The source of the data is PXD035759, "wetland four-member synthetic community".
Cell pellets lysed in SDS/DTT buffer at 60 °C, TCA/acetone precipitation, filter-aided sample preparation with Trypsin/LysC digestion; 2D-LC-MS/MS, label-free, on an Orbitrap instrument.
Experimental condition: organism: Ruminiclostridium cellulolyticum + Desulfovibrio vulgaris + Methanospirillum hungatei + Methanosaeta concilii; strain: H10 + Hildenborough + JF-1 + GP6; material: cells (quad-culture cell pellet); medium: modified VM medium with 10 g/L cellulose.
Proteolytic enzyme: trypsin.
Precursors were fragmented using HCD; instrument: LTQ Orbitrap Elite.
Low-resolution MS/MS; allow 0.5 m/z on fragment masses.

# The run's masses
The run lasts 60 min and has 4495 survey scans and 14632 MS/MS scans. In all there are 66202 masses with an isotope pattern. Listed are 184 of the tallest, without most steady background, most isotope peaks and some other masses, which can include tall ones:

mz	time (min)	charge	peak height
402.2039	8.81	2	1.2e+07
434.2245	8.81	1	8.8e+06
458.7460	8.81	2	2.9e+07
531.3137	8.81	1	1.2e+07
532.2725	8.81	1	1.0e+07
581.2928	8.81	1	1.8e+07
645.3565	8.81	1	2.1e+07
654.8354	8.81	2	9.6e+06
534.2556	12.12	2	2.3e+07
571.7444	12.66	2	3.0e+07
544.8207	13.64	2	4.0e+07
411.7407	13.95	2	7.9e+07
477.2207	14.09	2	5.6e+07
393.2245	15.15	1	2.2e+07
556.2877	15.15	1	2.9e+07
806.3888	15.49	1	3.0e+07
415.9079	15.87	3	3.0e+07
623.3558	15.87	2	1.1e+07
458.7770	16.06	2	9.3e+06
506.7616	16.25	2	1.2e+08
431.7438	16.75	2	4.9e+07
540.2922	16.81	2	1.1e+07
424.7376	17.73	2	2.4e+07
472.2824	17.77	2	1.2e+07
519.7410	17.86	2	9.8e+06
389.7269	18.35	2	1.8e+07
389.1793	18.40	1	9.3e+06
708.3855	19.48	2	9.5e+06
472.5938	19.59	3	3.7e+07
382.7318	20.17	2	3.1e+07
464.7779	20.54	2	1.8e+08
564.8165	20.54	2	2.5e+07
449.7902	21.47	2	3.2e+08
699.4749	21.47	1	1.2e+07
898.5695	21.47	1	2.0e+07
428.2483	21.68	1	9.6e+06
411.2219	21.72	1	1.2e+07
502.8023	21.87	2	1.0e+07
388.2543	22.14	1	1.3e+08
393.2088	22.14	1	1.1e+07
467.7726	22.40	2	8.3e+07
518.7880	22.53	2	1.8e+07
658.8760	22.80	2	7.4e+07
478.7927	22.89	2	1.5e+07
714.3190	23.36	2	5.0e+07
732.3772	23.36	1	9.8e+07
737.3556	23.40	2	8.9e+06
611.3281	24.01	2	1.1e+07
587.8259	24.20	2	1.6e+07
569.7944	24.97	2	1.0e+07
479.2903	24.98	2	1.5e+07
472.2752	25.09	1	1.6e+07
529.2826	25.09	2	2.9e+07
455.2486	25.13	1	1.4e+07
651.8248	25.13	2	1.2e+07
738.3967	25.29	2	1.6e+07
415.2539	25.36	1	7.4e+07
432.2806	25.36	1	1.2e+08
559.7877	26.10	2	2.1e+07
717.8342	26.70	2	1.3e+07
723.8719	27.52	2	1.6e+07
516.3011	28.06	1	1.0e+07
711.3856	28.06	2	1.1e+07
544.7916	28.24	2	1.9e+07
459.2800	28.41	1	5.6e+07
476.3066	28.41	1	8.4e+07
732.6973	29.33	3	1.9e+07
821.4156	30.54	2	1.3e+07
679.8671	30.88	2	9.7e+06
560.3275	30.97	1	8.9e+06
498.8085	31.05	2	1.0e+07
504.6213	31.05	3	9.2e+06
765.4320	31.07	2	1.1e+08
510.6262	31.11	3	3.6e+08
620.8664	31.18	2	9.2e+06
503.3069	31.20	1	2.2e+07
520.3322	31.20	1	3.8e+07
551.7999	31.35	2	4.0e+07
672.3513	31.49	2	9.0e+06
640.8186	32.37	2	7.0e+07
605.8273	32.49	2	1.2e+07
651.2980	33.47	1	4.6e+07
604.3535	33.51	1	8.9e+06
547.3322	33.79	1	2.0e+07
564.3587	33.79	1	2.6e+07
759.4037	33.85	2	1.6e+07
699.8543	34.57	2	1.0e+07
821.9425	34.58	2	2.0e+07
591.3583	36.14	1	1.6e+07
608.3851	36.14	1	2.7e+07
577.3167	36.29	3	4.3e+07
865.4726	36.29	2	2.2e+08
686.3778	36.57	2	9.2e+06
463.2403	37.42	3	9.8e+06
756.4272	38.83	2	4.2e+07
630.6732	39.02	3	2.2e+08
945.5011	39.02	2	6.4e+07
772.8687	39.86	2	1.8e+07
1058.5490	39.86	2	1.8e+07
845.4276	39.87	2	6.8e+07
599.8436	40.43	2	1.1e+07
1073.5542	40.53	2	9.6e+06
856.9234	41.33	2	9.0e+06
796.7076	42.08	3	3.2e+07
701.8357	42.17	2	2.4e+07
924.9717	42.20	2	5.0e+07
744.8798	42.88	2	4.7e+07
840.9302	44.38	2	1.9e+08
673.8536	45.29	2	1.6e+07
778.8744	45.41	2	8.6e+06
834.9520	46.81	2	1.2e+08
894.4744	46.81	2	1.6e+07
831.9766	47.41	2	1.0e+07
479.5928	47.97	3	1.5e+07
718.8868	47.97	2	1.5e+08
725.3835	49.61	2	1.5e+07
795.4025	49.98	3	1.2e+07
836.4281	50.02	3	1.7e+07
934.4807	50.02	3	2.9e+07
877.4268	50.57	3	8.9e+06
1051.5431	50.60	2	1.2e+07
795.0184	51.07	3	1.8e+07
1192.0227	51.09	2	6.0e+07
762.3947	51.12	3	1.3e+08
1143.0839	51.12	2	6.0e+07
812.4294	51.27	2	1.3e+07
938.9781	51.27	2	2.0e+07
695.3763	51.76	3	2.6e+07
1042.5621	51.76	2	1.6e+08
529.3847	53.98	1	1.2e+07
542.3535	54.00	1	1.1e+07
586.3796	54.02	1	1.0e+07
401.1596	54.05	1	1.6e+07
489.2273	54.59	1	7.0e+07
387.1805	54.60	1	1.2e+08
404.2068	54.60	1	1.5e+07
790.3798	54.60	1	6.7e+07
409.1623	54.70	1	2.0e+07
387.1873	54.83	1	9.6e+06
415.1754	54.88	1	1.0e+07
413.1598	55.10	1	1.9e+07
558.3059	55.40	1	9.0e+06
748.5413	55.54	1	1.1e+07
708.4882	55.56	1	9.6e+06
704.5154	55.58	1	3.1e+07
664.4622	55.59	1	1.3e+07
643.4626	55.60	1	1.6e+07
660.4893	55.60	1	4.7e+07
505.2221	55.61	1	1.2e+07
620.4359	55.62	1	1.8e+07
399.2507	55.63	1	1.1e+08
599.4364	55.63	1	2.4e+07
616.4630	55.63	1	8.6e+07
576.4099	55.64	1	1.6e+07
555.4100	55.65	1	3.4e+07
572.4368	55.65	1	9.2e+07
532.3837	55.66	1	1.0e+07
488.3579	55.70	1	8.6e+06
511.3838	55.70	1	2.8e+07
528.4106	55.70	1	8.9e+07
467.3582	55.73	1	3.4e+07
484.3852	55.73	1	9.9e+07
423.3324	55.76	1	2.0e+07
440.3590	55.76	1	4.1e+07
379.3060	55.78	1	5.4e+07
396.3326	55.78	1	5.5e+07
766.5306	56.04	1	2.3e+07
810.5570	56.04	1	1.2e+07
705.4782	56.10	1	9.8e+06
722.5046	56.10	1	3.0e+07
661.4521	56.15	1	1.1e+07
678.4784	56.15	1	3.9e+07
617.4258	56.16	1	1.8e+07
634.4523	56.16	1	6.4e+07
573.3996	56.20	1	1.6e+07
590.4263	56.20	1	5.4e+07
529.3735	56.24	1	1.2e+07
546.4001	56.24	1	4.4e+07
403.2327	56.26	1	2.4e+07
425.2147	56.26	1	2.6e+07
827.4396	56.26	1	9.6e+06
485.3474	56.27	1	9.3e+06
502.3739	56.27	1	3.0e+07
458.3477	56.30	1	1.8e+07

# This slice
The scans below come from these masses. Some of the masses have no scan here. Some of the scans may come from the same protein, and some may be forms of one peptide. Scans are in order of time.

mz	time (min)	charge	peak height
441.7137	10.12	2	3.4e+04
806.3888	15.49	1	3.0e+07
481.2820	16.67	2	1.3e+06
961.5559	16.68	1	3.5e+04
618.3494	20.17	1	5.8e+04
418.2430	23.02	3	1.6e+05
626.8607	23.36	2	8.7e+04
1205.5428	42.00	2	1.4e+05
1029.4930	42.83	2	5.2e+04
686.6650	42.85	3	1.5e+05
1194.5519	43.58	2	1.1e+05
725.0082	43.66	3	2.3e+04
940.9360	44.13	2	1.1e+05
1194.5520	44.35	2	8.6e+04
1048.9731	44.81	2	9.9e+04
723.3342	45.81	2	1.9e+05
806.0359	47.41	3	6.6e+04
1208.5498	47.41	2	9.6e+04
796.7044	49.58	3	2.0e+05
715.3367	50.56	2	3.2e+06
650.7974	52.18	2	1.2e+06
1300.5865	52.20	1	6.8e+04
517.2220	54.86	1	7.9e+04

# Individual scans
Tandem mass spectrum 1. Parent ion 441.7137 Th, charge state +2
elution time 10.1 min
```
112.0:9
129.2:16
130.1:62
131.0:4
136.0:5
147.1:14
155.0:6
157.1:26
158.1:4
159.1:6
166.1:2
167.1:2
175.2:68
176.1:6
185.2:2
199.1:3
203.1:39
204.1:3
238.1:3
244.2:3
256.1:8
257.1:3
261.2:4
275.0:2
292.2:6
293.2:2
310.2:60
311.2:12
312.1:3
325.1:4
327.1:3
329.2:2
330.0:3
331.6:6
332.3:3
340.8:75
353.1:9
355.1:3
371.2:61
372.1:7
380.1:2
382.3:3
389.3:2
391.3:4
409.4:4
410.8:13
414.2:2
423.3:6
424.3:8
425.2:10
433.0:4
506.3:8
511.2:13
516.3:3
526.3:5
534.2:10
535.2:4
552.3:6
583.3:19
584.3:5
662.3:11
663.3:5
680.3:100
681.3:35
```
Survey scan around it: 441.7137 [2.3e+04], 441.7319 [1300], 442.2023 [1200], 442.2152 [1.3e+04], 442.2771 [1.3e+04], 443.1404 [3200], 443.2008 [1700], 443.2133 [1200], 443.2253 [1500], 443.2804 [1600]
Peak labels:
147.1  y1 +K
310.2  y2 +Y
425.2  y3 +D
526.3  y4 +T
583.3  y5 +G
680.3  y6 +P
340.8  y6(2+)
203.1  b2 +TT
129.2  y1-H2O
130.1  y1-NH3
662.3  y6-H2O
185.2  b2-H2O
175.2  a2
136.0  Imm-Y
584.3  y5 iso1
681.3  y6 iso1
Sequence: TTPGTDYK
Probability correct: 99%

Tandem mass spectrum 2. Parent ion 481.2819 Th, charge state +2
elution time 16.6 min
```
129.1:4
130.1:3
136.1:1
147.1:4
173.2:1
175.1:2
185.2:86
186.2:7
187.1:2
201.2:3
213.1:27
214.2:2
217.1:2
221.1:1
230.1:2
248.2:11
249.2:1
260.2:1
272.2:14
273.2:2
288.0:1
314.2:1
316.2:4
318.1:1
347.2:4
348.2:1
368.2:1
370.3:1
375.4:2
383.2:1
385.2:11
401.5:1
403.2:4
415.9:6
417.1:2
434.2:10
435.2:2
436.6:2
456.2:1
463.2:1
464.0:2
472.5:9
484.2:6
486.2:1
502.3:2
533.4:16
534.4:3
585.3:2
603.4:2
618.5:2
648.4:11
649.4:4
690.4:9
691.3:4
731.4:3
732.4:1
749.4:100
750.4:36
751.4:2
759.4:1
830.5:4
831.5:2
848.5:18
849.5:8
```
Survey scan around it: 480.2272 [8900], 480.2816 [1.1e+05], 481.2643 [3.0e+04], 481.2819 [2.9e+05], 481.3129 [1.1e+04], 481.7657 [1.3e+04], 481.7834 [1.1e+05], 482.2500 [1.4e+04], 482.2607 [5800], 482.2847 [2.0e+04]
Peak labels:
147.1  y1 +K
248.2  y2 +T
347.2  y3 +V
434.2  y4 +S
533.4  y5 +V
648.4  y6 +D
749.4  y7 +T
848.5  y8 +V
213.1  b2 +IV
129.1  y1-H2O
731.4  y7-H2O
830.5  y8-H2O
185.2  a2
472.5  precursor-H2O(2+)
435.2  y4 iso1
534.4  y5 iso1
649.4  y6 iso1
750.4  y7 iso1
849.5  y8 iso1
Sequence: IVTDVSVTK
Probability correct: 99%

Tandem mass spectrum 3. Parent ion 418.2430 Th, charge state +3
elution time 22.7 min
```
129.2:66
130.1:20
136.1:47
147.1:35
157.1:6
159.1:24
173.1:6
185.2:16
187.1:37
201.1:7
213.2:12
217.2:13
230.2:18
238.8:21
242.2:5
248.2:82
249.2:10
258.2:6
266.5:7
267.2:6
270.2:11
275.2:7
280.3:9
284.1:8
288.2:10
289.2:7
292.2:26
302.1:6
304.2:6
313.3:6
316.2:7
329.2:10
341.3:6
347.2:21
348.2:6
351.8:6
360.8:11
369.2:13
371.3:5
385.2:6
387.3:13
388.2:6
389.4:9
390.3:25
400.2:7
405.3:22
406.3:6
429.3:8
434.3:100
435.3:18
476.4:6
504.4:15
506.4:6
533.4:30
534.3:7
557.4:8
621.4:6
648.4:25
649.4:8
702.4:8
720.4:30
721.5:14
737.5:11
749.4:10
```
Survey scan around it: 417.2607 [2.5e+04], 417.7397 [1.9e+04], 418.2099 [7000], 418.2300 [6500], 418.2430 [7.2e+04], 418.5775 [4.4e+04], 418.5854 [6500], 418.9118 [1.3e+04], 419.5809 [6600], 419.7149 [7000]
Against scan 2, the neutral mass is about 291.16 Da heavier. Shared peaks include scan 2's y1, y2, y3, y4, y5, y6 and y7. Moved by the same mass: scan 2's b2 to 504.4 (b4 here).
Peak labels:
147.1  y1 +K
248.2  y2 +T
347.2  y3 +V
434.3  y4 +S
533.4  y5 +V
267.2  y5(2+)
648.4  y6 +D
749.4  y7 +T
292.2  b2 +YK
405.3  b3 +I
504.4  b4 +V
720.4  b6 +TD
360.8  b6(2+)
129.2  y1-H2O
230.2  y2-H2O
329.2  y3-H2O
275.2  b2-NH3
387.3  b3-H2O
702.4  b6-H2O
136.1  Imm-Y
406.3  b3 iso1
435.3  y4 iso1
534.3  y5 iso1
649.4  y6 iso1
721.5  b6 iso1
Sequence: YKIVTDVSVTK
Probability correct: 99%

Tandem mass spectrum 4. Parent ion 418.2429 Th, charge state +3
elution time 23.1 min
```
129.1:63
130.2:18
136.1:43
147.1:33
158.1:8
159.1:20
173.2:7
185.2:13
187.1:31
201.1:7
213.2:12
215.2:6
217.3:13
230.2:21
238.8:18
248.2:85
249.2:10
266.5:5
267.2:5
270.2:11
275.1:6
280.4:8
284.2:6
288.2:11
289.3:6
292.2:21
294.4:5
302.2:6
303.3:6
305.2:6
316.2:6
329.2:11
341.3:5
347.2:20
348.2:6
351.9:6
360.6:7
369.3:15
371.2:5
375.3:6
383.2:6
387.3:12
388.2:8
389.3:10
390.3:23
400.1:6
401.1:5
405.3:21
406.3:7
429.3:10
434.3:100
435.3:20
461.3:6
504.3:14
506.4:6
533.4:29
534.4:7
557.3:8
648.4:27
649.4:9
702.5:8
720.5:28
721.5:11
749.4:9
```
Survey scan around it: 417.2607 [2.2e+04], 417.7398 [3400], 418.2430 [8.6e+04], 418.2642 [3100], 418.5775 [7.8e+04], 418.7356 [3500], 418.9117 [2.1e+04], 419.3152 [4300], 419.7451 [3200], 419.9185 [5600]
Same precursor as scan 3 and at about the same time. Shared peaks include scan 3's y1, y2, y3, y4, y5, y5(2+), y6 and y7.
Peak labels:
147.1  y1 +K
248.2  y2 +T
347.2  y3 +V
434.3  y4 +S
533.4  y5 +V
267.2  y5(2+)
648.4  y6 +D
749.4  y7 +T
375.3  y7(2+)
292.2  b2 +YK
405.3  b3 +I
504.3  b4 +V
720.5  b6 +TD
129.1  y1-H2O
230.2  y2-H2O
275.1  b2-NH3
387.3  b3-H2O
136.1  Imm-Y
406.3  b3 iso1
435.3  y4 iso1
534.4  y5 iso1
649.4  y6 iso1
721.5  b6 iso1
Sequence: YKIVTDVSVTK
Probability correct: 99%

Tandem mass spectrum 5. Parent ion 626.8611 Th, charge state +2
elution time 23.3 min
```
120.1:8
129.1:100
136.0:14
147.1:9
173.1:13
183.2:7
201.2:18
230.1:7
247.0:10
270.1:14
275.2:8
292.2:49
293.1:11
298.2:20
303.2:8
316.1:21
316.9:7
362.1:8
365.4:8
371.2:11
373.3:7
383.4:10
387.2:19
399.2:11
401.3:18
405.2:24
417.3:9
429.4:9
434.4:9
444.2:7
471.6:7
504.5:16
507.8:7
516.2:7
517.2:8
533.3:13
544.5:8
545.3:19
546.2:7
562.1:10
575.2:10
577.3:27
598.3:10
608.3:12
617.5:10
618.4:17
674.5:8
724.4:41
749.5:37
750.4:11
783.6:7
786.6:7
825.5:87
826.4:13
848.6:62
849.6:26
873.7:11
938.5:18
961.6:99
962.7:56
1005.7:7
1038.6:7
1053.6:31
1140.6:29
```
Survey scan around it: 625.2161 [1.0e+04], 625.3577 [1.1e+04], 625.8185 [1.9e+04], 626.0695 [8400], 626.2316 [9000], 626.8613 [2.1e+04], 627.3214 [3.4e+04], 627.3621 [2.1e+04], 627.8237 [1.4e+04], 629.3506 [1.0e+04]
The same neutral mass as scan 3, at another charge. The peaks in common include that scan's b2, b3, b4, y1, y4, y5 and y7.
Peak labels:
147.1  y1 +K
434.4  y4 +SVT
533.3  y5 +V
749.5  y7 +TD
848.6  y8 +V
961.6  y9 +I
292.2  b2 +YK
405.2  b3 +I
504.5  b4 +V
303.2  b5(2+) +T
1005.7  b9
129.1  y1-H2O
230.1  y2-H2O
417.3  y4-NH3
275.2  b2-NH3
750.4  y7 iso1
849.6  y8 iso1
962.7  y9 iso1
Sequence: YKIVTDVSVTK
Probability correct: 99%

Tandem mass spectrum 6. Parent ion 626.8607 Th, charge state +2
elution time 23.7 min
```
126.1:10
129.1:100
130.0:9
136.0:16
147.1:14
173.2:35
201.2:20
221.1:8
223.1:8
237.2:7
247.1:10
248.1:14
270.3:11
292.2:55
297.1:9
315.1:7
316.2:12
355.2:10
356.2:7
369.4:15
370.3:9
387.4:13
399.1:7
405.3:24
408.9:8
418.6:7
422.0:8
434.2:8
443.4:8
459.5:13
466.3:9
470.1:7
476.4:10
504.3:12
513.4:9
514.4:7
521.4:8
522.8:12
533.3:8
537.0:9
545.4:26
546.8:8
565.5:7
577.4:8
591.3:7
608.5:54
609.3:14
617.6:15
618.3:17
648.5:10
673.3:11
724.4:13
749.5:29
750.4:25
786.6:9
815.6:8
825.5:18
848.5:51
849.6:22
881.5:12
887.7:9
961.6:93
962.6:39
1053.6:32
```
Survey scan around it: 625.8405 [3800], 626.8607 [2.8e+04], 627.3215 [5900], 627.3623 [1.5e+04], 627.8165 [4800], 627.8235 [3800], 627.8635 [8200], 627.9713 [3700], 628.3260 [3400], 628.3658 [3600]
The same neutral mass as scan 4, in a different charge state. The peaks in common include scan 4's b3, b4, y1, y2, y4, y5, y6 and y7.
Peak labels:
147.1  y1 +K
248.1  y2 +T
434.2  y4 +SV
533.3  y5 +V
648.5  y6 +D
749.5  y7 +T
848.5  y8 +V
961.6  y9 +I
292.2  b2 +YK
405.3  b3 +I
504.3  b4 +V
129.1  y1-H2O
476.4  a4
577.4  a5
849.6  y8 iso1
962.6  y9 iso1
Sequence: YKIVTDVSVTK
Probability correct: 99%

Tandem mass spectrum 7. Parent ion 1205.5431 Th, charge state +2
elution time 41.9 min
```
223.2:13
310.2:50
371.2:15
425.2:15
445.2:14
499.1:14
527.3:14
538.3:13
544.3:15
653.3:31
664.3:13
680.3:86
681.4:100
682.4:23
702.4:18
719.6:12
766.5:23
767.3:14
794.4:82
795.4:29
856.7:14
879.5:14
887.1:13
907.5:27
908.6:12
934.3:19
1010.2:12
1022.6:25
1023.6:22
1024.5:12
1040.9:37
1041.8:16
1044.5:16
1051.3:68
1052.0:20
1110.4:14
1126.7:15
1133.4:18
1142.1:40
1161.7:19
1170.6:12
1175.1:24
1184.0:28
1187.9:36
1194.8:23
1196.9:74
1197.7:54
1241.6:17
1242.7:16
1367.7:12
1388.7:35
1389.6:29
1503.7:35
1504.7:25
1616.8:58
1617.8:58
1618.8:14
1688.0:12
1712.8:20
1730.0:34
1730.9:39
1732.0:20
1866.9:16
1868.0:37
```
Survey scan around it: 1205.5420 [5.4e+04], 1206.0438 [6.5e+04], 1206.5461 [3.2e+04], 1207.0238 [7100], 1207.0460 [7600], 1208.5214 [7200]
Peak labels: no assignments
Sequence: unknown

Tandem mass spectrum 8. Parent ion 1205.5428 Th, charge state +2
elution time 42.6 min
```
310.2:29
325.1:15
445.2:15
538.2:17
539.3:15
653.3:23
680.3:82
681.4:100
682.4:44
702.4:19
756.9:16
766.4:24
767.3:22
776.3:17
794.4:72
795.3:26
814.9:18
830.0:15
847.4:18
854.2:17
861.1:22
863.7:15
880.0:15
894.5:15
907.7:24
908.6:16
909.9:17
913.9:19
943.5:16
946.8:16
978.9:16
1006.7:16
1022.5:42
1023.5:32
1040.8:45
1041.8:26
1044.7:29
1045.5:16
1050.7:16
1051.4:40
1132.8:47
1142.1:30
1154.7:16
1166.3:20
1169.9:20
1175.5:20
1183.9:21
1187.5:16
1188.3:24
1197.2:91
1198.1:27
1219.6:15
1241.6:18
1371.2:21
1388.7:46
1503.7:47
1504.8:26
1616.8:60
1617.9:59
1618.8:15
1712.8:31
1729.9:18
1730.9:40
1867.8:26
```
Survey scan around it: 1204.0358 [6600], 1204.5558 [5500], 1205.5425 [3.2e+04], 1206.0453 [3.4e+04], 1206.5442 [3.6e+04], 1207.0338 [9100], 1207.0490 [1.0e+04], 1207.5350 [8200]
Peak labels: no assignments
Sequence: no peptide assigned

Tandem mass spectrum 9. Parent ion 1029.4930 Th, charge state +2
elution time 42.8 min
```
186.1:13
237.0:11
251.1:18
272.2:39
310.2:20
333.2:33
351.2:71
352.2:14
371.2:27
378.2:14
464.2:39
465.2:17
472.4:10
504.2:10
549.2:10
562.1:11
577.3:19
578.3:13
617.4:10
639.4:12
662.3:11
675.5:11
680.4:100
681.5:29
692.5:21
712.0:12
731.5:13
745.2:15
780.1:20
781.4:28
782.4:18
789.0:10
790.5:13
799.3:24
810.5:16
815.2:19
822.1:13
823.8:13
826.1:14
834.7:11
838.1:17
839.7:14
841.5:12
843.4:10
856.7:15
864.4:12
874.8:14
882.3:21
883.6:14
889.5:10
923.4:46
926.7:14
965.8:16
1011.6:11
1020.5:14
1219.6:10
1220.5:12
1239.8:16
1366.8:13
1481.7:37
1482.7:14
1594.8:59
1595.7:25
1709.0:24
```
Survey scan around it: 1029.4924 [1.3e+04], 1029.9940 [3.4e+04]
Peak labels:
310.2  y2 +YK
680.4  y6
781.4  y7 +T
1219.6  y11
1366.8  y12 +F
1481.7  y13 +D
1594.8  y14 +I
351.2  b3 +NVH
464.2  b4 +I
577.3  b5 +I
692.5  b6 +D
926.7  b8 +FS
639.4  b11(2+) +SYT
662.3  y6-H2O
864.4  y8-H2O
789.0  y14-H2O(2+)
333.2  b3-H2O
186.1  a2
1020.5  precursor-H2O(2+)
352.2  b3 iso1
465.2  b4 iso1
681.5  y6 iso1
782.4  y7 iso1
1482.7  y13 iso1
1595.7  y14 iso1
Sequence: NVHIIDFSSYTTPGTDYK
Probability correct: 99%

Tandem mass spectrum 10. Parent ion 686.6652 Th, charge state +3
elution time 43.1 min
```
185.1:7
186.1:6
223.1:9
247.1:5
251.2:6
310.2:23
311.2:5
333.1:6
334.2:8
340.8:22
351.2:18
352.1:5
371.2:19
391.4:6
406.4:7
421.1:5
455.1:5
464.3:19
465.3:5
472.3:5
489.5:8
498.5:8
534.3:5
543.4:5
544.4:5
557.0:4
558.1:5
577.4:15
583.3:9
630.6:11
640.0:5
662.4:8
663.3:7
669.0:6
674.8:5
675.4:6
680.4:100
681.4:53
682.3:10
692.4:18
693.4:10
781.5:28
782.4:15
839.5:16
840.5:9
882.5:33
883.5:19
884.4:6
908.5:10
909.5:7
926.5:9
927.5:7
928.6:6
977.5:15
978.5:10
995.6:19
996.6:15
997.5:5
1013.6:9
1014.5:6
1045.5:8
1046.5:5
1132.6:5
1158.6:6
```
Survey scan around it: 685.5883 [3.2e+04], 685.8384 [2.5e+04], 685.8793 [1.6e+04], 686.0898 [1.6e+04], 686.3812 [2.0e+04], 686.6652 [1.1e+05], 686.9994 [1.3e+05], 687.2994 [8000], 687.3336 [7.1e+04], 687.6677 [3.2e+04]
Same neutral mass as scan 9, in a different charge state and at about the same time. The peaks in common include scan 9's b3, b4, b5, b6, b8, y2, y6 and y7.
Peak labels:
310.2  y2 +YK
583.3  y5 +GTD
680.4  y6 +P
340.8  y6(2+)
781.5  y7 +T
391.4  y7(2+)
882.5  y8 +T
1045.5  y9 +Y
1132.6  y10 +S
351.2  b3 +NVH
464.3  b4 +I
577.4  b5 +I
692.4  b6 +D
839.5  b7 +F
926.5  b8 +S
1013.6  b9 +S
662.4  y6-H2O
333.1  b3-H2O
334.2  b3-NH3
908.5  b8-H2O
995.6  b9-H2O
1158.6  b10-H2O
352.1  b3 iso1
465.3  b4 iso1
681.4  y6 iso1
693.4  b6 iso1
782.4  y7 iso1
840.5  b7 iso1
883.5  y8 iso1
996.6  b9-H2O iso1
1014.5  b9 iso1
1046.5  y9 iso1
Sequence: NVHIIDFSSYTTPGTDYK
Probability correct: 99%

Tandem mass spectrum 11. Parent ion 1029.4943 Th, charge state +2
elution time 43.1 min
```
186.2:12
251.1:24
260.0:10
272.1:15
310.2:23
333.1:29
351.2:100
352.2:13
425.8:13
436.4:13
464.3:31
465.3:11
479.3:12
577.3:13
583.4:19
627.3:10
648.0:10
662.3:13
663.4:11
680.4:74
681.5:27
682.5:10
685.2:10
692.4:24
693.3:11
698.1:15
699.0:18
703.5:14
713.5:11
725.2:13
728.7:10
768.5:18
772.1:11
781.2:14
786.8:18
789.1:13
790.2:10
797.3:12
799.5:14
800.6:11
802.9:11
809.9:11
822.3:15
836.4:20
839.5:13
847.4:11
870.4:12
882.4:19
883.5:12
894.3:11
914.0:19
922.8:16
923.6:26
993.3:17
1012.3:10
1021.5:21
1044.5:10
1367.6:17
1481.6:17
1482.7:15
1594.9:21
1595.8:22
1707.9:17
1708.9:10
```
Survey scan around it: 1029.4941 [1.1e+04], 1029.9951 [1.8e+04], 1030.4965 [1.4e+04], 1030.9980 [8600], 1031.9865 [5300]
The same neutral mass as scan 10, at another charge and at about the same time. Recurring here: scan 10's b4, b5, b6, b7, y2, y5, y6 and y8.
Peak labels:
310.2  y2 +YK
583.4  y5 +GTD
680.4  y6 +P
882.4  y8 +TT
1481.6  y13
1594.9  y14 +I
1707.9  y15 +I
351.2  b3 +NVH
464.3  b4 +I
577.3  b5 +I
692.4  b6 +D
839.5  b7 +F
662.3  y6-H2O
333.1  b3-H2O
822.3  b7-NH3
186.2  a2
352.2  b3 iso1
465.3  b4 iso1
681.5  y6 iso1
693.3  b6 iso1
883.5  y8 iso1
1482.7  y13 iso1
1595.8  y14 iso1
1708.9  y15 iso1
Sequence: NVHIIDFSSYTTPGTDYK
Probability correct: 99%

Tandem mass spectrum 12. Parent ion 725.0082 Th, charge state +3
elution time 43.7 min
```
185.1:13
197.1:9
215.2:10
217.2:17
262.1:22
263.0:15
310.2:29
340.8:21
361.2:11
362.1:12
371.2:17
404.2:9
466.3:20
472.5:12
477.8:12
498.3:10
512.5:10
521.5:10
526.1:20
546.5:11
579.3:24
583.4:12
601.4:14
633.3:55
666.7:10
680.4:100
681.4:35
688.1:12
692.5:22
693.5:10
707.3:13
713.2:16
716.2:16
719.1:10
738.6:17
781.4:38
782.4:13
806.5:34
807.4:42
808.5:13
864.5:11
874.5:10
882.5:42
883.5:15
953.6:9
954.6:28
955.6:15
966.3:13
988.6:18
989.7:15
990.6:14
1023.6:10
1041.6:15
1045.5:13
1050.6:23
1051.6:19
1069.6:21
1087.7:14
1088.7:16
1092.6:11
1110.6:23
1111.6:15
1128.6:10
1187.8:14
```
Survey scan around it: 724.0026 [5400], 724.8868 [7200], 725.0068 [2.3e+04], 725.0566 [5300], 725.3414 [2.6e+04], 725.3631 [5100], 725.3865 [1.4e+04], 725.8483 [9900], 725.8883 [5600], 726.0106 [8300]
Against scan 11, the neutral mass is about 115.03 Da heavier. Shared peaks include scan 11's y2, y5, y6 and y8. Moved by the same mass: scan 11's b3 to 466.3 (b4 here), b4 to 579.3 (b5 here), b5 to 692.5 (b6 here), b6 to 807.4 (b7 here), b7 to 954.6 (b8 here).
Peak labels:
310.2  y2 +YK
583.4  y5 +GTD
680.4  y6 +P
340.8  y6(2+)
781.4  y7 +T
882.5  y8 +T
1045.5  y9 +Y
466.3  b4
579.3  b5 +I
692.5  b6 +I
807.4  b7 +D
404.2  b7(2+)
954.6  b8 +F
477.8  b8(2+)
1041.6  b9 +S
521.5  b9(2+)
1128.6  b10 +S
864.5  y8-H2O
1023.6  b9-H2O
1110.6  b10-H2O
738.6  b13-H2O(2+)
719.1  precursor-H2O(3+)
681.4  y6 iso1
693.5  b6 iso1
782.4  y7 iso1
808.5  b7 iso1
883.5  y8 iso1
955.6  b8 iso1
1111.6  b10-H2O iso1
Sequence: DNVHIIDFSSYTTPGTDYK
Probability correct: 98%

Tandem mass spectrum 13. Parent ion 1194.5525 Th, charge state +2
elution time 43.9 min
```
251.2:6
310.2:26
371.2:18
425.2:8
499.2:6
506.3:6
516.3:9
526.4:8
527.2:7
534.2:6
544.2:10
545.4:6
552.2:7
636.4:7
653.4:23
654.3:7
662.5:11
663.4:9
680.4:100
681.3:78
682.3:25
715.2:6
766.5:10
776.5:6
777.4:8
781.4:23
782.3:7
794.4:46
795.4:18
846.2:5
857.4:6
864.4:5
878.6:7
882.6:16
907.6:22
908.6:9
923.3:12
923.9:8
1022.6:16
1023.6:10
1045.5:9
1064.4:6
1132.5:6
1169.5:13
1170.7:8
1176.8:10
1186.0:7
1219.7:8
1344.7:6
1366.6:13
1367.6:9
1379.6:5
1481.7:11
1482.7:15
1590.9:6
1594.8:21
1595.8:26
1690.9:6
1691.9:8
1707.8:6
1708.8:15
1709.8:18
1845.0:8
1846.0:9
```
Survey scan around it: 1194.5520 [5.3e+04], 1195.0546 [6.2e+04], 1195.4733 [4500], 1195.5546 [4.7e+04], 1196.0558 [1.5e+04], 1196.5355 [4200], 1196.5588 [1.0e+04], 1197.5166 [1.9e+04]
Relative to scan 12, this peptide measures about 215.09 Da heavier. The peaks in common include that scan's y2, y6, y7, y8 and y9. Shifted by that mass: scan 12's b5 to 794.4 (b8 here), b6 to 907.6 (b9 here), b7 to 1022.6 (b10 here), b8 to 1169.5 (b11 here).
Peak labels:
310.2  y2 +YK
425.2  y3 +D
526.4  y4 +T
680.4  y6 +PG
781.4  y7 +T
882.6  y8 +T
1045.5  y9 +Y
1132.5  y10 +S
1219.7  y11 +S
1366.6  y12 +F
1481.7  y13 +D
1594.8  y14 +I
1707.8  y15 +I
1845.0  y16 +H
544.2  b6
794.4  b8 +HI
907.6  b9 +I
1022.6  b10 +D
1169.5  b11 +F
1708.8  b16
662.5  y6-H2O
864.4  y8-H2O
776.5  b8-H2O
777.4  b8-NH3
1590.9  b15-NH3
1691.9  b16-NH3
516.3  a6
653.4  a7
766.5  a8
923.3  y16(2+) or b18-H2O(2+)
782.3  y7 iso1
795.4  b8 iso1
908.6  b9 iso1
1023.6  b10 iso1
1170.7  b11 iso1
1367.6  y12 iso1
1709.8  b16 iso1
1846.0  y16 iso1
Sequence: ASGDNVHIIDFSSYTTPGTDYK
Probability correct: 99%

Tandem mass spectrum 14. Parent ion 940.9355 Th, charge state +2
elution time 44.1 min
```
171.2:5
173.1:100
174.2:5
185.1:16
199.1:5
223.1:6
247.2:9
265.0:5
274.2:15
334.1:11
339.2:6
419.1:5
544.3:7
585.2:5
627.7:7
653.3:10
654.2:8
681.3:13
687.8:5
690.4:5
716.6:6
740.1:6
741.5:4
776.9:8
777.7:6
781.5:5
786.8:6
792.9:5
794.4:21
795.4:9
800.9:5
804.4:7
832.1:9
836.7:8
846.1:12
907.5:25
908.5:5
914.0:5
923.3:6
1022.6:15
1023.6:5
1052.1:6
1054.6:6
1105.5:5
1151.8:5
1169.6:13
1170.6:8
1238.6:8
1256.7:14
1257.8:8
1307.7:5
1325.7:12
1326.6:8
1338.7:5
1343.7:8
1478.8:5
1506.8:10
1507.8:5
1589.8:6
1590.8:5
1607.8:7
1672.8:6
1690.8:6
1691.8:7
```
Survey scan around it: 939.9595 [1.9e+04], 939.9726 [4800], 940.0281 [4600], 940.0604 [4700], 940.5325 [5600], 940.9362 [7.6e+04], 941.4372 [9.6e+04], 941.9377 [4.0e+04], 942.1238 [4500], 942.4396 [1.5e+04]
Relative to scan 13, this peptide measures about 507.23 Da lighter. The peaks in common include that scan's b6, b8, b9, b10 and b11. Shifted by that mass: scan 13's y6 to 173.1 (y2 here), y7 to 274.2 (y3 here).
Peak labels:
173.1  y2 +PG
274.2  y3 +T
544.3  b6
681.3  b7 +H
794.4  b8 +I
907.5  b9 +I
1022.6  b10 +D
1169.6  b11 +F
1256.7  b12 +S
1343.7  b13 +S
1506.8  b14 +Y
1607.8  b15 +T
804.4  b15(2+)
199.1  b3-NH3
1238.6  b12-H2O
1325.7  b13-H2O
1589.8  b15-H2O
1690.8  b16-H2O
1691.8  b16-NH3
846.1  b16-H2O(2+)
653.3  a7
1478.8  a14
795.4  b8 iso1
908.5  b9 iso1
1023.6  b10 iso1
1170.6  b11 iso1
1257.8  b12 iso1
1507.8  b14 iso1
Sequence: ASGDNVHIIDFSSYTTPG
Probability correct: 99%

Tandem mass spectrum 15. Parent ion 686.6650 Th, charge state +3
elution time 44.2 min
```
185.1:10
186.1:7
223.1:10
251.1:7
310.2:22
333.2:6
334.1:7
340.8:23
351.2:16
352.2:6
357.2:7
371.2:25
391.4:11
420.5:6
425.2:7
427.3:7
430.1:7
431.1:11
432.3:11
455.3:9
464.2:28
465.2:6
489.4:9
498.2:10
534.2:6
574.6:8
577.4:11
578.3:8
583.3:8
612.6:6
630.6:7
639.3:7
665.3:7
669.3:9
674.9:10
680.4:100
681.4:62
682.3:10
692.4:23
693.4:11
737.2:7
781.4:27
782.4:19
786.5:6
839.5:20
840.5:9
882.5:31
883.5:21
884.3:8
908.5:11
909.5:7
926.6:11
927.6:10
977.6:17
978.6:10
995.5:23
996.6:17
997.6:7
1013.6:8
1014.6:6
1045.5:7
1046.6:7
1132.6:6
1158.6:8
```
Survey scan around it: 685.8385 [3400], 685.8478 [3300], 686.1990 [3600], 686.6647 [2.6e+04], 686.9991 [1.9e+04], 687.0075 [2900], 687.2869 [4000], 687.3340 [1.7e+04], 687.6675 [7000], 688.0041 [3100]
Same precursor as scan 10. Recurring here: scan 10's y5, y6, y6(2+), y7, y7(2+), y8, y9 and y10.
Peak labels:
310.2  y2 +YK
425.2  y3 +D
583.3  y5 +GT
680.4  y6 +P
340.8  y6(2+)
781.4  y7 +T
391.4  y7(2+)
882.5  y8 +T
1045.5  y9 +Y
1132.6  y10 +S
351.2  b3 +NVH
464.2  b4 +I
577.4  b5 +I
692.4  b6 +D
839.5  b7 +F
420.5  b7(2+)
926.6  b8 +S
1013.6  b9 +S
639.3  b11(2+) +YT
674.9  y12-H2O(2+)
333.2  b3-H2O
334.1  b3-NH3
908.5  b8-H2O
995.5  b9-H2O
1158.6  b10-H2O
465.2  b4 iso1
693.4  b6 iso1
840.5  b7 iso1
883.5  y8 iso1
996.6  b9-H2O iso1
1014.6  b9 iso1
Sequence: NVHIIDFSSYTTPGTDYK
Probability correct: 99%

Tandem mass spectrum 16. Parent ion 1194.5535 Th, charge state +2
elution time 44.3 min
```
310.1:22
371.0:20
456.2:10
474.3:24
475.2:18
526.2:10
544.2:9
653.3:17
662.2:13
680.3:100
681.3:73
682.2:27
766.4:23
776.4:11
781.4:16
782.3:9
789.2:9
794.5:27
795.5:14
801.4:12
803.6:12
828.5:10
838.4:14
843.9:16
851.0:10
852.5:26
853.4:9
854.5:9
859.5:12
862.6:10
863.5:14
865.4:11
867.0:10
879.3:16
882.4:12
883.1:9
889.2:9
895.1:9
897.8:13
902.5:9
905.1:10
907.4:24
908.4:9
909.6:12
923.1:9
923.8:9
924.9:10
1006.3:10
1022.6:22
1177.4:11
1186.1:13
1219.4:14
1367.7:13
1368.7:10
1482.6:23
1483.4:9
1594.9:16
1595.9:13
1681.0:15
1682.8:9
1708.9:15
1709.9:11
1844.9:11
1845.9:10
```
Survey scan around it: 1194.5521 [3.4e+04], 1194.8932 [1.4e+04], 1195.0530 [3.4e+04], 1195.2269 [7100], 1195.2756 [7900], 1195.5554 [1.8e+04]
Same precursor as scan 13 and at about the same time. The peaks in common include scan 13's b10, b16, y2, y6, y7, y8, y11 and y14.
Peak labels:
310.1  y2 +YK
680.3  y6
781.4  y7 +T
882.4  y8 +T
1219.4  y11 +SSY
1594.9  y14 +IDF
544.2  b6
794.5  b8 +HI
907.4  b9 +I
1022.6  b10 +D
1708.9  b16
865.4  y8-NH3
776.4  b8-H2O
653.3  a7
766.4  a8
526.2  y4 or b6-H2O
923.1  y16(2+) or b18-H2O(2+)
1844.9  y16 or b18-H2O
782.3  y7 iso1
795.5  b8 iso1
908.4  b9 iso1
1595.9  y14 iso1
1709.9  b16 iso1
Sequence: ASGDNVHIIDFSSYTTPGTDYK
Probability correct: 99%

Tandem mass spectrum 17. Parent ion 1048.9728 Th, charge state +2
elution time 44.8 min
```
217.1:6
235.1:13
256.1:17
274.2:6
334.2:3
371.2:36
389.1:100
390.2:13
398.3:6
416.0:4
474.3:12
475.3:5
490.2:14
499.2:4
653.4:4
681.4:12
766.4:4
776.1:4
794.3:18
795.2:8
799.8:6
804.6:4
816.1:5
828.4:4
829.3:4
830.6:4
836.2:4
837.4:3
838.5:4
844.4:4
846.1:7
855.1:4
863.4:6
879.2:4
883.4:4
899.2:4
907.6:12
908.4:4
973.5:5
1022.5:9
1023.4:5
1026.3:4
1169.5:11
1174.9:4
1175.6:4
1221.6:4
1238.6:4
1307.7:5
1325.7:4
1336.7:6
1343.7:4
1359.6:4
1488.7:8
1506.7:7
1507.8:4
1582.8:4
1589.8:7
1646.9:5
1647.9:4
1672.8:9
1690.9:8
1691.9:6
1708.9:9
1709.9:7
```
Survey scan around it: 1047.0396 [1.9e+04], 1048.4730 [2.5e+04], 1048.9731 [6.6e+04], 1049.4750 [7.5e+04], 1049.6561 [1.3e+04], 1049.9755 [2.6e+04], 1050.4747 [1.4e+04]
Against scan 14, this peptide measures about 216.07 Da heavier. Shared peaks include scan 14's b7, b8, b9, b10, b11, b13 and b14. Moved by the same mass: scan 14's y2 to 389.1 (y4 here), y3 to 490.2 (y5 here).
Peak labels:
235.1  y2 +TD
389.1  y4 +PG
490.2  y5 +T
681.4  b7
794.3  b8 +I
907.6  b9 +I
1022.5  b10 +D
1169.5  b11 +F
1343.7  b13 +SS
1506.7  b14 +Y
1708.9  b16 +TT
217.1  y2-H2O
274.2  y3-H2O
371.2  y4-H2O
1238.6  b12-H2O
1325.7  b13-H2O
1488.7  b14-H2O
1589.8  b15-H2O
1690.9  b16-H2O
653.4  a7
766.4  a8
390.2  y4 iso1
795.2  b8 iso1
908.4  b9 iso1
1023.4  b10 iso1
1507.8  b14 iso1
1691.9  b16-H2O iso1
1709.9  b16 iso1
Sequence: ASGDNVHIIDFSSYTTPGTD
Probability correct: 99%

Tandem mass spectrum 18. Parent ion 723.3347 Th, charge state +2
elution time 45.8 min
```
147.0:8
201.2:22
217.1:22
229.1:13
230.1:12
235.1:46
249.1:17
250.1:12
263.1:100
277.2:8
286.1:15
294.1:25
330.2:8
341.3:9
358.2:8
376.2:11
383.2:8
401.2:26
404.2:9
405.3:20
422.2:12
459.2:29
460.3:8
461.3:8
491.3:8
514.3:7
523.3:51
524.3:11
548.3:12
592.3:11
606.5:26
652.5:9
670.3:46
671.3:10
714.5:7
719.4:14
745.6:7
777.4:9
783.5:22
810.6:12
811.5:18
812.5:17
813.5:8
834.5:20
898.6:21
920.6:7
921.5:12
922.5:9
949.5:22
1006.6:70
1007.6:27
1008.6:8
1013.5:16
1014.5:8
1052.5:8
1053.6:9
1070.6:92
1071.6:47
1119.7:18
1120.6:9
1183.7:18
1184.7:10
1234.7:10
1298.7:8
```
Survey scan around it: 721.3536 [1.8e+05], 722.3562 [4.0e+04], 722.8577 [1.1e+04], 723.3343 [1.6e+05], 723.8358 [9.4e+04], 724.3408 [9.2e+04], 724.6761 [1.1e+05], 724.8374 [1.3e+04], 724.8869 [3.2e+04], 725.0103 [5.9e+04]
Peak labels:
147.0  y1 +K
294.1  y2 +M(+15.99)
422.2  y3 +Q
523.3  y4 +T
670.3  y5 +F
783.5  y6 +L
898.6  y7 +D
1013.5  y8 +D
1070.6  y9 +G
1183.7  y10 +I
592.3  y10(2+)
1298.7  y11 +N(+0.98)
263.1  b2 +FN(+0.98)
376.2  b3 +I
548.3  b5 +GD
277.2  y2-NH3
404.2  y3-H2O
383.2  y6-H2O(2+)
1052.5  y9-H2O
358.2  b3-H2O
1006.6  b9-H2O
235.1  a2
405.3  a4
714.5  precursor-H2O(2+)
524.3  y4 iso1
671.3  y5 iso1
1007.6  b9-H2O iso1
1014.5  y8 iso1
1071.6  y9 iso1
1184.7  y10 iso1
Sequence: FN(+0.98)IGDDLFTQM(+15.99)K
Probability correct: 98%

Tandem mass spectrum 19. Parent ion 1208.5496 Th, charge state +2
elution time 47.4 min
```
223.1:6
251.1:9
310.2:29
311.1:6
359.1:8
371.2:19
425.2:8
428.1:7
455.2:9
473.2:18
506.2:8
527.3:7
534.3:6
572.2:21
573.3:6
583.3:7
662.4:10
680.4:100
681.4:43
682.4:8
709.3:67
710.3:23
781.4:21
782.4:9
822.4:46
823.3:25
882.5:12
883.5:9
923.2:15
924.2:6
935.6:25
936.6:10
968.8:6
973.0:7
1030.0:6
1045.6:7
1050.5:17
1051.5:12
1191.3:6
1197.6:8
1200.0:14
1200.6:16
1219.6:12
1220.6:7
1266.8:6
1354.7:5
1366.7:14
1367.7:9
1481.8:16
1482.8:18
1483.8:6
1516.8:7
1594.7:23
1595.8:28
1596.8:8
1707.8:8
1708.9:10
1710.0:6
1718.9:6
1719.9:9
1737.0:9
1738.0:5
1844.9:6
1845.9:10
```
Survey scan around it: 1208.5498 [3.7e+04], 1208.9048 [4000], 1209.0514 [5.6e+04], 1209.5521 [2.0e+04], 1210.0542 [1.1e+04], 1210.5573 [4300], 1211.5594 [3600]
Compared with scan 16, this peptide measures about 27.99 Da heavier. Recurring here: that scan's y2, y6, y7, y8, y11 and y14. Moved by the same mass: scan 16's b6 to 572.2, b8 to 822.4, b9 to 935.6, b10 to 1050.5.
Peak labels:
310.2  y2 +YK
425.2  y3 +D
583.3  y5 +GT
680.4  y6 +P
781.4  y7 +T
882.5  y8 +T
1045.6  y9 +Y
1219.6  y11 +SS
1366.7  y12 +F
1481.8  y13 +D
1594.7  y14 +I
1707.8  y15 +I
1844.9  y16 +H
923.2  y16(2+)
1030.0  y18(2+) +NV
359.1  b4
473.2  b5 +N
572.2  b6 +V
709.3  b7 +H
822.4  b8 +I
935.6  b9 +I
1050.5  b10 +D
1197.6  b11 +F
662.4  y6-H2O
455.2  b5-H2O
1354.7  b13-NH3
1516.8  b14-H2O
1718.9  b16-H2O
1719.9  b16-NH3
573.3  b6 iso1
681.4  y6 iso1
710.3  b7 iso1
782.4  y7 iso1
823.3  b8 iso1
883.5  y8 iso1
936.6  b9 iso1
1051.5  b10 iso1
1220.6  y11 iso1
1367.7  y12 iso1
1482.8  y13 iso1
1595.8  y14 iso1
Sequence: (+27.99)-ASGDNVHIIDFSSYTTPGTDYK
Probability correct: 80%

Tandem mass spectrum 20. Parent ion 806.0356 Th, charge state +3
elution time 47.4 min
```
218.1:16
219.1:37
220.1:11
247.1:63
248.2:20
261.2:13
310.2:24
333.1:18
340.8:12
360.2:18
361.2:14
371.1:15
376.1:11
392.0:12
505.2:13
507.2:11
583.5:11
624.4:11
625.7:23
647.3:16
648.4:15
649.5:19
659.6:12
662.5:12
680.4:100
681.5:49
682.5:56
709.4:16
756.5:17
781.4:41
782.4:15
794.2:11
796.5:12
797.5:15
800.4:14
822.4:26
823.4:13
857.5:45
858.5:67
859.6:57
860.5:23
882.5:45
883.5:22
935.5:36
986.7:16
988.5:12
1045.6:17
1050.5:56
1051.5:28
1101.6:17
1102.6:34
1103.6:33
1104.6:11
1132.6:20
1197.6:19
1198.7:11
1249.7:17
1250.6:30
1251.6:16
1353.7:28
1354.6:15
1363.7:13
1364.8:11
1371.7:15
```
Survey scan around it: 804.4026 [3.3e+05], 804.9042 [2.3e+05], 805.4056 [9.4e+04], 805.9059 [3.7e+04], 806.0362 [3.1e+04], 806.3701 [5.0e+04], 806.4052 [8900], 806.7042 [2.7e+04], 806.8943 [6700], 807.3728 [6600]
Peak labels:
310.2  y2 +YK
583.5  y5 +GTD
680.4  y6 +P
340.8  y6(2+)
781.4  y7 +T
882.5  y8 +T
1045.6  y9 +Y
1132.6  y10 +S
709.4  b7
822.4  b8 +I
935.5  b9 +I
1050.5  b10 +D
1197.6  b11 +F
1371.7  b13 +SS
1353.7  b13-H2O
800.4  precursor-H2O(3+)
681.5  y6 iso1
782.4  y7 iso1
823.4  b8 iso1
883.5  y8 iso1
1051.5  b10 iso1
1198.7  b11 iso1
1354.6  b13-H2O iso1
Sequence: (+27.99)-ASGDNVHIIDFSSYTTPGTDYK
Probability correct: 35%

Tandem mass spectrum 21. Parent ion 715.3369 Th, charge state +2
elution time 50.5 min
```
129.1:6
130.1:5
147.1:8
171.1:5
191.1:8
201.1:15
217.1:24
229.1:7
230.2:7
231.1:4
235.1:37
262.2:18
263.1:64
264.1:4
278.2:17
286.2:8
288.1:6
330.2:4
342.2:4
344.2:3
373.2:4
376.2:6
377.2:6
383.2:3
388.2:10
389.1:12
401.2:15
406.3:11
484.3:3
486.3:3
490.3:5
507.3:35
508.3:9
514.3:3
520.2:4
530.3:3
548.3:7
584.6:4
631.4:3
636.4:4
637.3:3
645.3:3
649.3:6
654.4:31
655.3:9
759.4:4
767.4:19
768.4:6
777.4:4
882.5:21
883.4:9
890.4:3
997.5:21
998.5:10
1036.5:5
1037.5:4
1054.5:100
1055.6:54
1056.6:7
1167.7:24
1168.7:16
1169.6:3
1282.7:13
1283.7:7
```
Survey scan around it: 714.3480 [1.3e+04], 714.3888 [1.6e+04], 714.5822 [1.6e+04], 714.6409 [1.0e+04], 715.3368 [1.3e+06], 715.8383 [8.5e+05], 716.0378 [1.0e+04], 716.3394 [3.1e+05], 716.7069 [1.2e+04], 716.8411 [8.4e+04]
Against scan 18, this peptide measures about 16.00 Da lighter. Recurring here: that scan's b2, b3, b5 and y1. Shifted by that mass: that scan's y2 to 278.2, y3 to 406.3, y4 to 507.3, y5 to 654.4, y6 to 767.4.
Peak labels:
147.1  y1 +K
278.2  y2 +M
406.3  y3 +Q
507.3  y4 +T
654.4  y5 +F
767.4  y6 +L
882.5  y7 +D
997.5  y8 +D
1054.5  y9 +G
1167.7  y10 +I
584.6  y10(2+)
1282.7  y11 +N(+0.98)
263.1  b2 +FN(+0.98)
376.2  b3 +I
548.3  b5 +GD
129.1  y1-H2O
388.2  y3-H2O
389.1  y3-NH3
636.4  y5-H2O
1036.5  y9-H2O
530.3  b5-H2O
645.3  b6-H2O
759.4  b7-NH3
235.1  a2
520.2  a5
508.3  y4 iso1
655.3  y5 iso1
768.4  y6 iso1
883.4  y7 iso1
998.5  y8 iso1
1055.6  y9 iso1
1168.7  y10 iso1
Sequence: FN(+0.98)IGDDLFTQMK
Probability correct: 98%

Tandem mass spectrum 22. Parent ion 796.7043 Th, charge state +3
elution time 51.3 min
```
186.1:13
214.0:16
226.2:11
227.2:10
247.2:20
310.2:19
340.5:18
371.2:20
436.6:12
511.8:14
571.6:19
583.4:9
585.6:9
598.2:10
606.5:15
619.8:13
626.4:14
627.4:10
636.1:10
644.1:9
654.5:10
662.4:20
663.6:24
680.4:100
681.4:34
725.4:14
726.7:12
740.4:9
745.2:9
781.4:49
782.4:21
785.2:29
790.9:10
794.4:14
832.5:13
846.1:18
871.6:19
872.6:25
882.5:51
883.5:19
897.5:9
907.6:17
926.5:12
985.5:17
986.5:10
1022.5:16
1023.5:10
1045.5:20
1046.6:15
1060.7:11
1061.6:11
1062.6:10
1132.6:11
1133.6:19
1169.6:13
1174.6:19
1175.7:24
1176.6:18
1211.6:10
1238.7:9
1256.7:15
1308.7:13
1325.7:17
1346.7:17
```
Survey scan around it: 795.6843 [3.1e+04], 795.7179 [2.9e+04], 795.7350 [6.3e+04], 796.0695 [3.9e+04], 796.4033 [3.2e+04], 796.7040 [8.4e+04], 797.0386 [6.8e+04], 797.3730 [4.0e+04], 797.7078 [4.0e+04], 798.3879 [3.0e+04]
The same neutral mass as scan 13, at another charge, but 7 min later. Shared peaks include scan 13's b10, b11, y2, y6, y7, y8, y9 and y10.
Peak labels:
310.2  y2 +YK
583.4  y5 +GTD
680.4  y6 +P
781.4  y7 +T
882.5  y8 +T
1045.5  y9 +Y
1132.6  y10 +S
794.4  b8
907.6  b9 +I
1022.5  b10 +D
511.8  b10(2+)
1169.6  b11 +F
585.6  b11(2+)
1256.7  b12 +S
619.8  b12-H2O(2+)
1325.7  b13-H2O
790.9  precursor-H2O(3+)
782.4  y7 iso1
883.5  y8 iso1
1023.5  b10 iso1
1046.6  y9 iso1
Sequence: ASGDNVHIIDFSSYTTPGTDYK
Probability correct: 99%

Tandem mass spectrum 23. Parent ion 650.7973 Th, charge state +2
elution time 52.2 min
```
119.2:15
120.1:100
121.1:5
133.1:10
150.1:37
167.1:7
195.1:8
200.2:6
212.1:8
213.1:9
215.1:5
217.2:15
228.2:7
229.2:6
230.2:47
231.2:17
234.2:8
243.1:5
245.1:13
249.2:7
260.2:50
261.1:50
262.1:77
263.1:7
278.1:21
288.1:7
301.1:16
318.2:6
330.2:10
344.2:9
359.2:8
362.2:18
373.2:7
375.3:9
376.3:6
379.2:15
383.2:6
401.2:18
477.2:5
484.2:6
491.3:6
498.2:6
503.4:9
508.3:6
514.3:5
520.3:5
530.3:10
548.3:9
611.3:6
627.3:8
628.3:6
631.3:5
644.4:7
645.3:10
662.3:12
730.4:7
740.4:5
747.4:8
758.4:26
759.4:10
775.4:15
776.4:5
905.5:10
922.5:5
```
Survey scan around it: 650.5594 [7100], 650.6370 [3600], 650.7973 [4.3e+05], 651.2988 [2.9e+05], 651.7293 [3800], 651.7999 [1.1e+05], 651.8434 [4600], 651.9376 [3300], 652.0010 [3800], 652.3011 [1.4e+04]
Peak labels:
150.1  y1 +M
278.1  y2 +Q
379.2  y3 +T
262.1  b2 +FN
375.3  b3 +I
662.3  b6 +GDD
775.4  b7 +L
922.5  b8 +F
133.1  y1-NH3
260.2  y2-H2O
261.1  y2-NH3
362.2  y3-NH3
508.3  y4-H2O
245.1  b2-NH3
530.3  b5-NH3
644.4  b6-H2O
645.3  b6-NH3
758.4  b7-NH3
905.5  b8-NH3
234.2  a2
747.4  a7
759.4  b7-NH3 iso1
776.4  b7 iso1
Sequence: FNIGDDLFTQM
Probability correct: 99%

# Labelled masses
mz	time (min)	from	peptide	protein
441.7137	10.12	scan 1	TTPGTDYK	Glucanase (B8I7V4)
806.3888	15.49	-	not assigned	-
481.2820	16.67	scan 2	IVTDVSVTK	Glucanase (B8I7V4)
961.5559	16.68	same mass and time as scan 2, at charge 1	IVTDVSVTK	Glucanase (B8I7V4)
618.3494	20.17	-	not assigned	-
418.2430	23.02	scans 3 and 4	YKIVTDVSVTK	Glucanase (B8I7V4)
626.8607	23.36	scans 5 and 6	YKIVTDVSVTK	Glucanase (B8I7V4)
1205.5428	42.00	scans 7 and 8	not assigned	-
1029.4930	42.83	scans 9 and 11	NVHIIDFSSYTTPGTDYK	Glucanase (B8I7V4)
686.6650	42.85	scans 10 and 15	NVHIIDFSSYTTPGTDYK	Glucanase (B8I7V4)
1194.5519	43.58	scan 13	ASGDNVHIIDFSSYTTPGTDYK	Glucanase (B8I7V4)
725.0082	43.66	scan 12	DNVHIIDFSSYTTPGTDYK	Glucanase (B8I7V4)
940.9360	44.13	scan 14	ASGDNVHIIDFSSYTTPG	Glucanase (B8I7V4)
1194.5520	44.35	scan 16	ASGDNVHIIDFSSYTTPGTDYK	Glucanase (B8I7V4)
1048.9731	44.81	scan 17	ASGDNVHIIDFSSYTTPGTD	Glucanase (B8I7V4)
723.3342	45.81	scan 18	FN(+0.98)IGDDLFTQM(+15.99)K	Glucanase (B8I7V4)
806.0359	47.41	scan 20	(+27.99)-ASGDNVHIIDFSSYTTPGTDYK (only a guess)	Glucanase (B8I7V4), if the peptide is right
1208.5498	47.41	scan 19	(+27.99)-ASGDNVHIIDFSSYTTPGTDYK (uncertain)	Glucanase (B8I7V4), if the peptide is right
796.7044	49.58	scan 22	ASGDNVHIIDFSSYTTPGTDYK	Glucanase (B8I7V4)
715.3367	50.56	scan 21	FN(+0.98)IGDDLFTQMK	Glucanase (B8I7V4)
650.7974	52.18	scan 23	FNIGDDLFTQM	Glucanase (B8I7V4)
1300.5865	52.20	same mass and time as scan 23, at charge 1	FNIGDDLFTQM	Glucanase (B8I7V4)
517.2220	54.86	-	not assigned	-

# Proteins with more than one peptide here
- Scans 1, 2, 3, 4, 5, 6, 9, 10, 11, 12, 13, 14, 15, 16, 17, 18, 21, 22 and 23: 10 peptides of Glucanase (Ccel_0732, B8I7V4). These scans cover residues 266-296 and 305-316 of its 885 residues. Scans 19 and 20 may belong here too.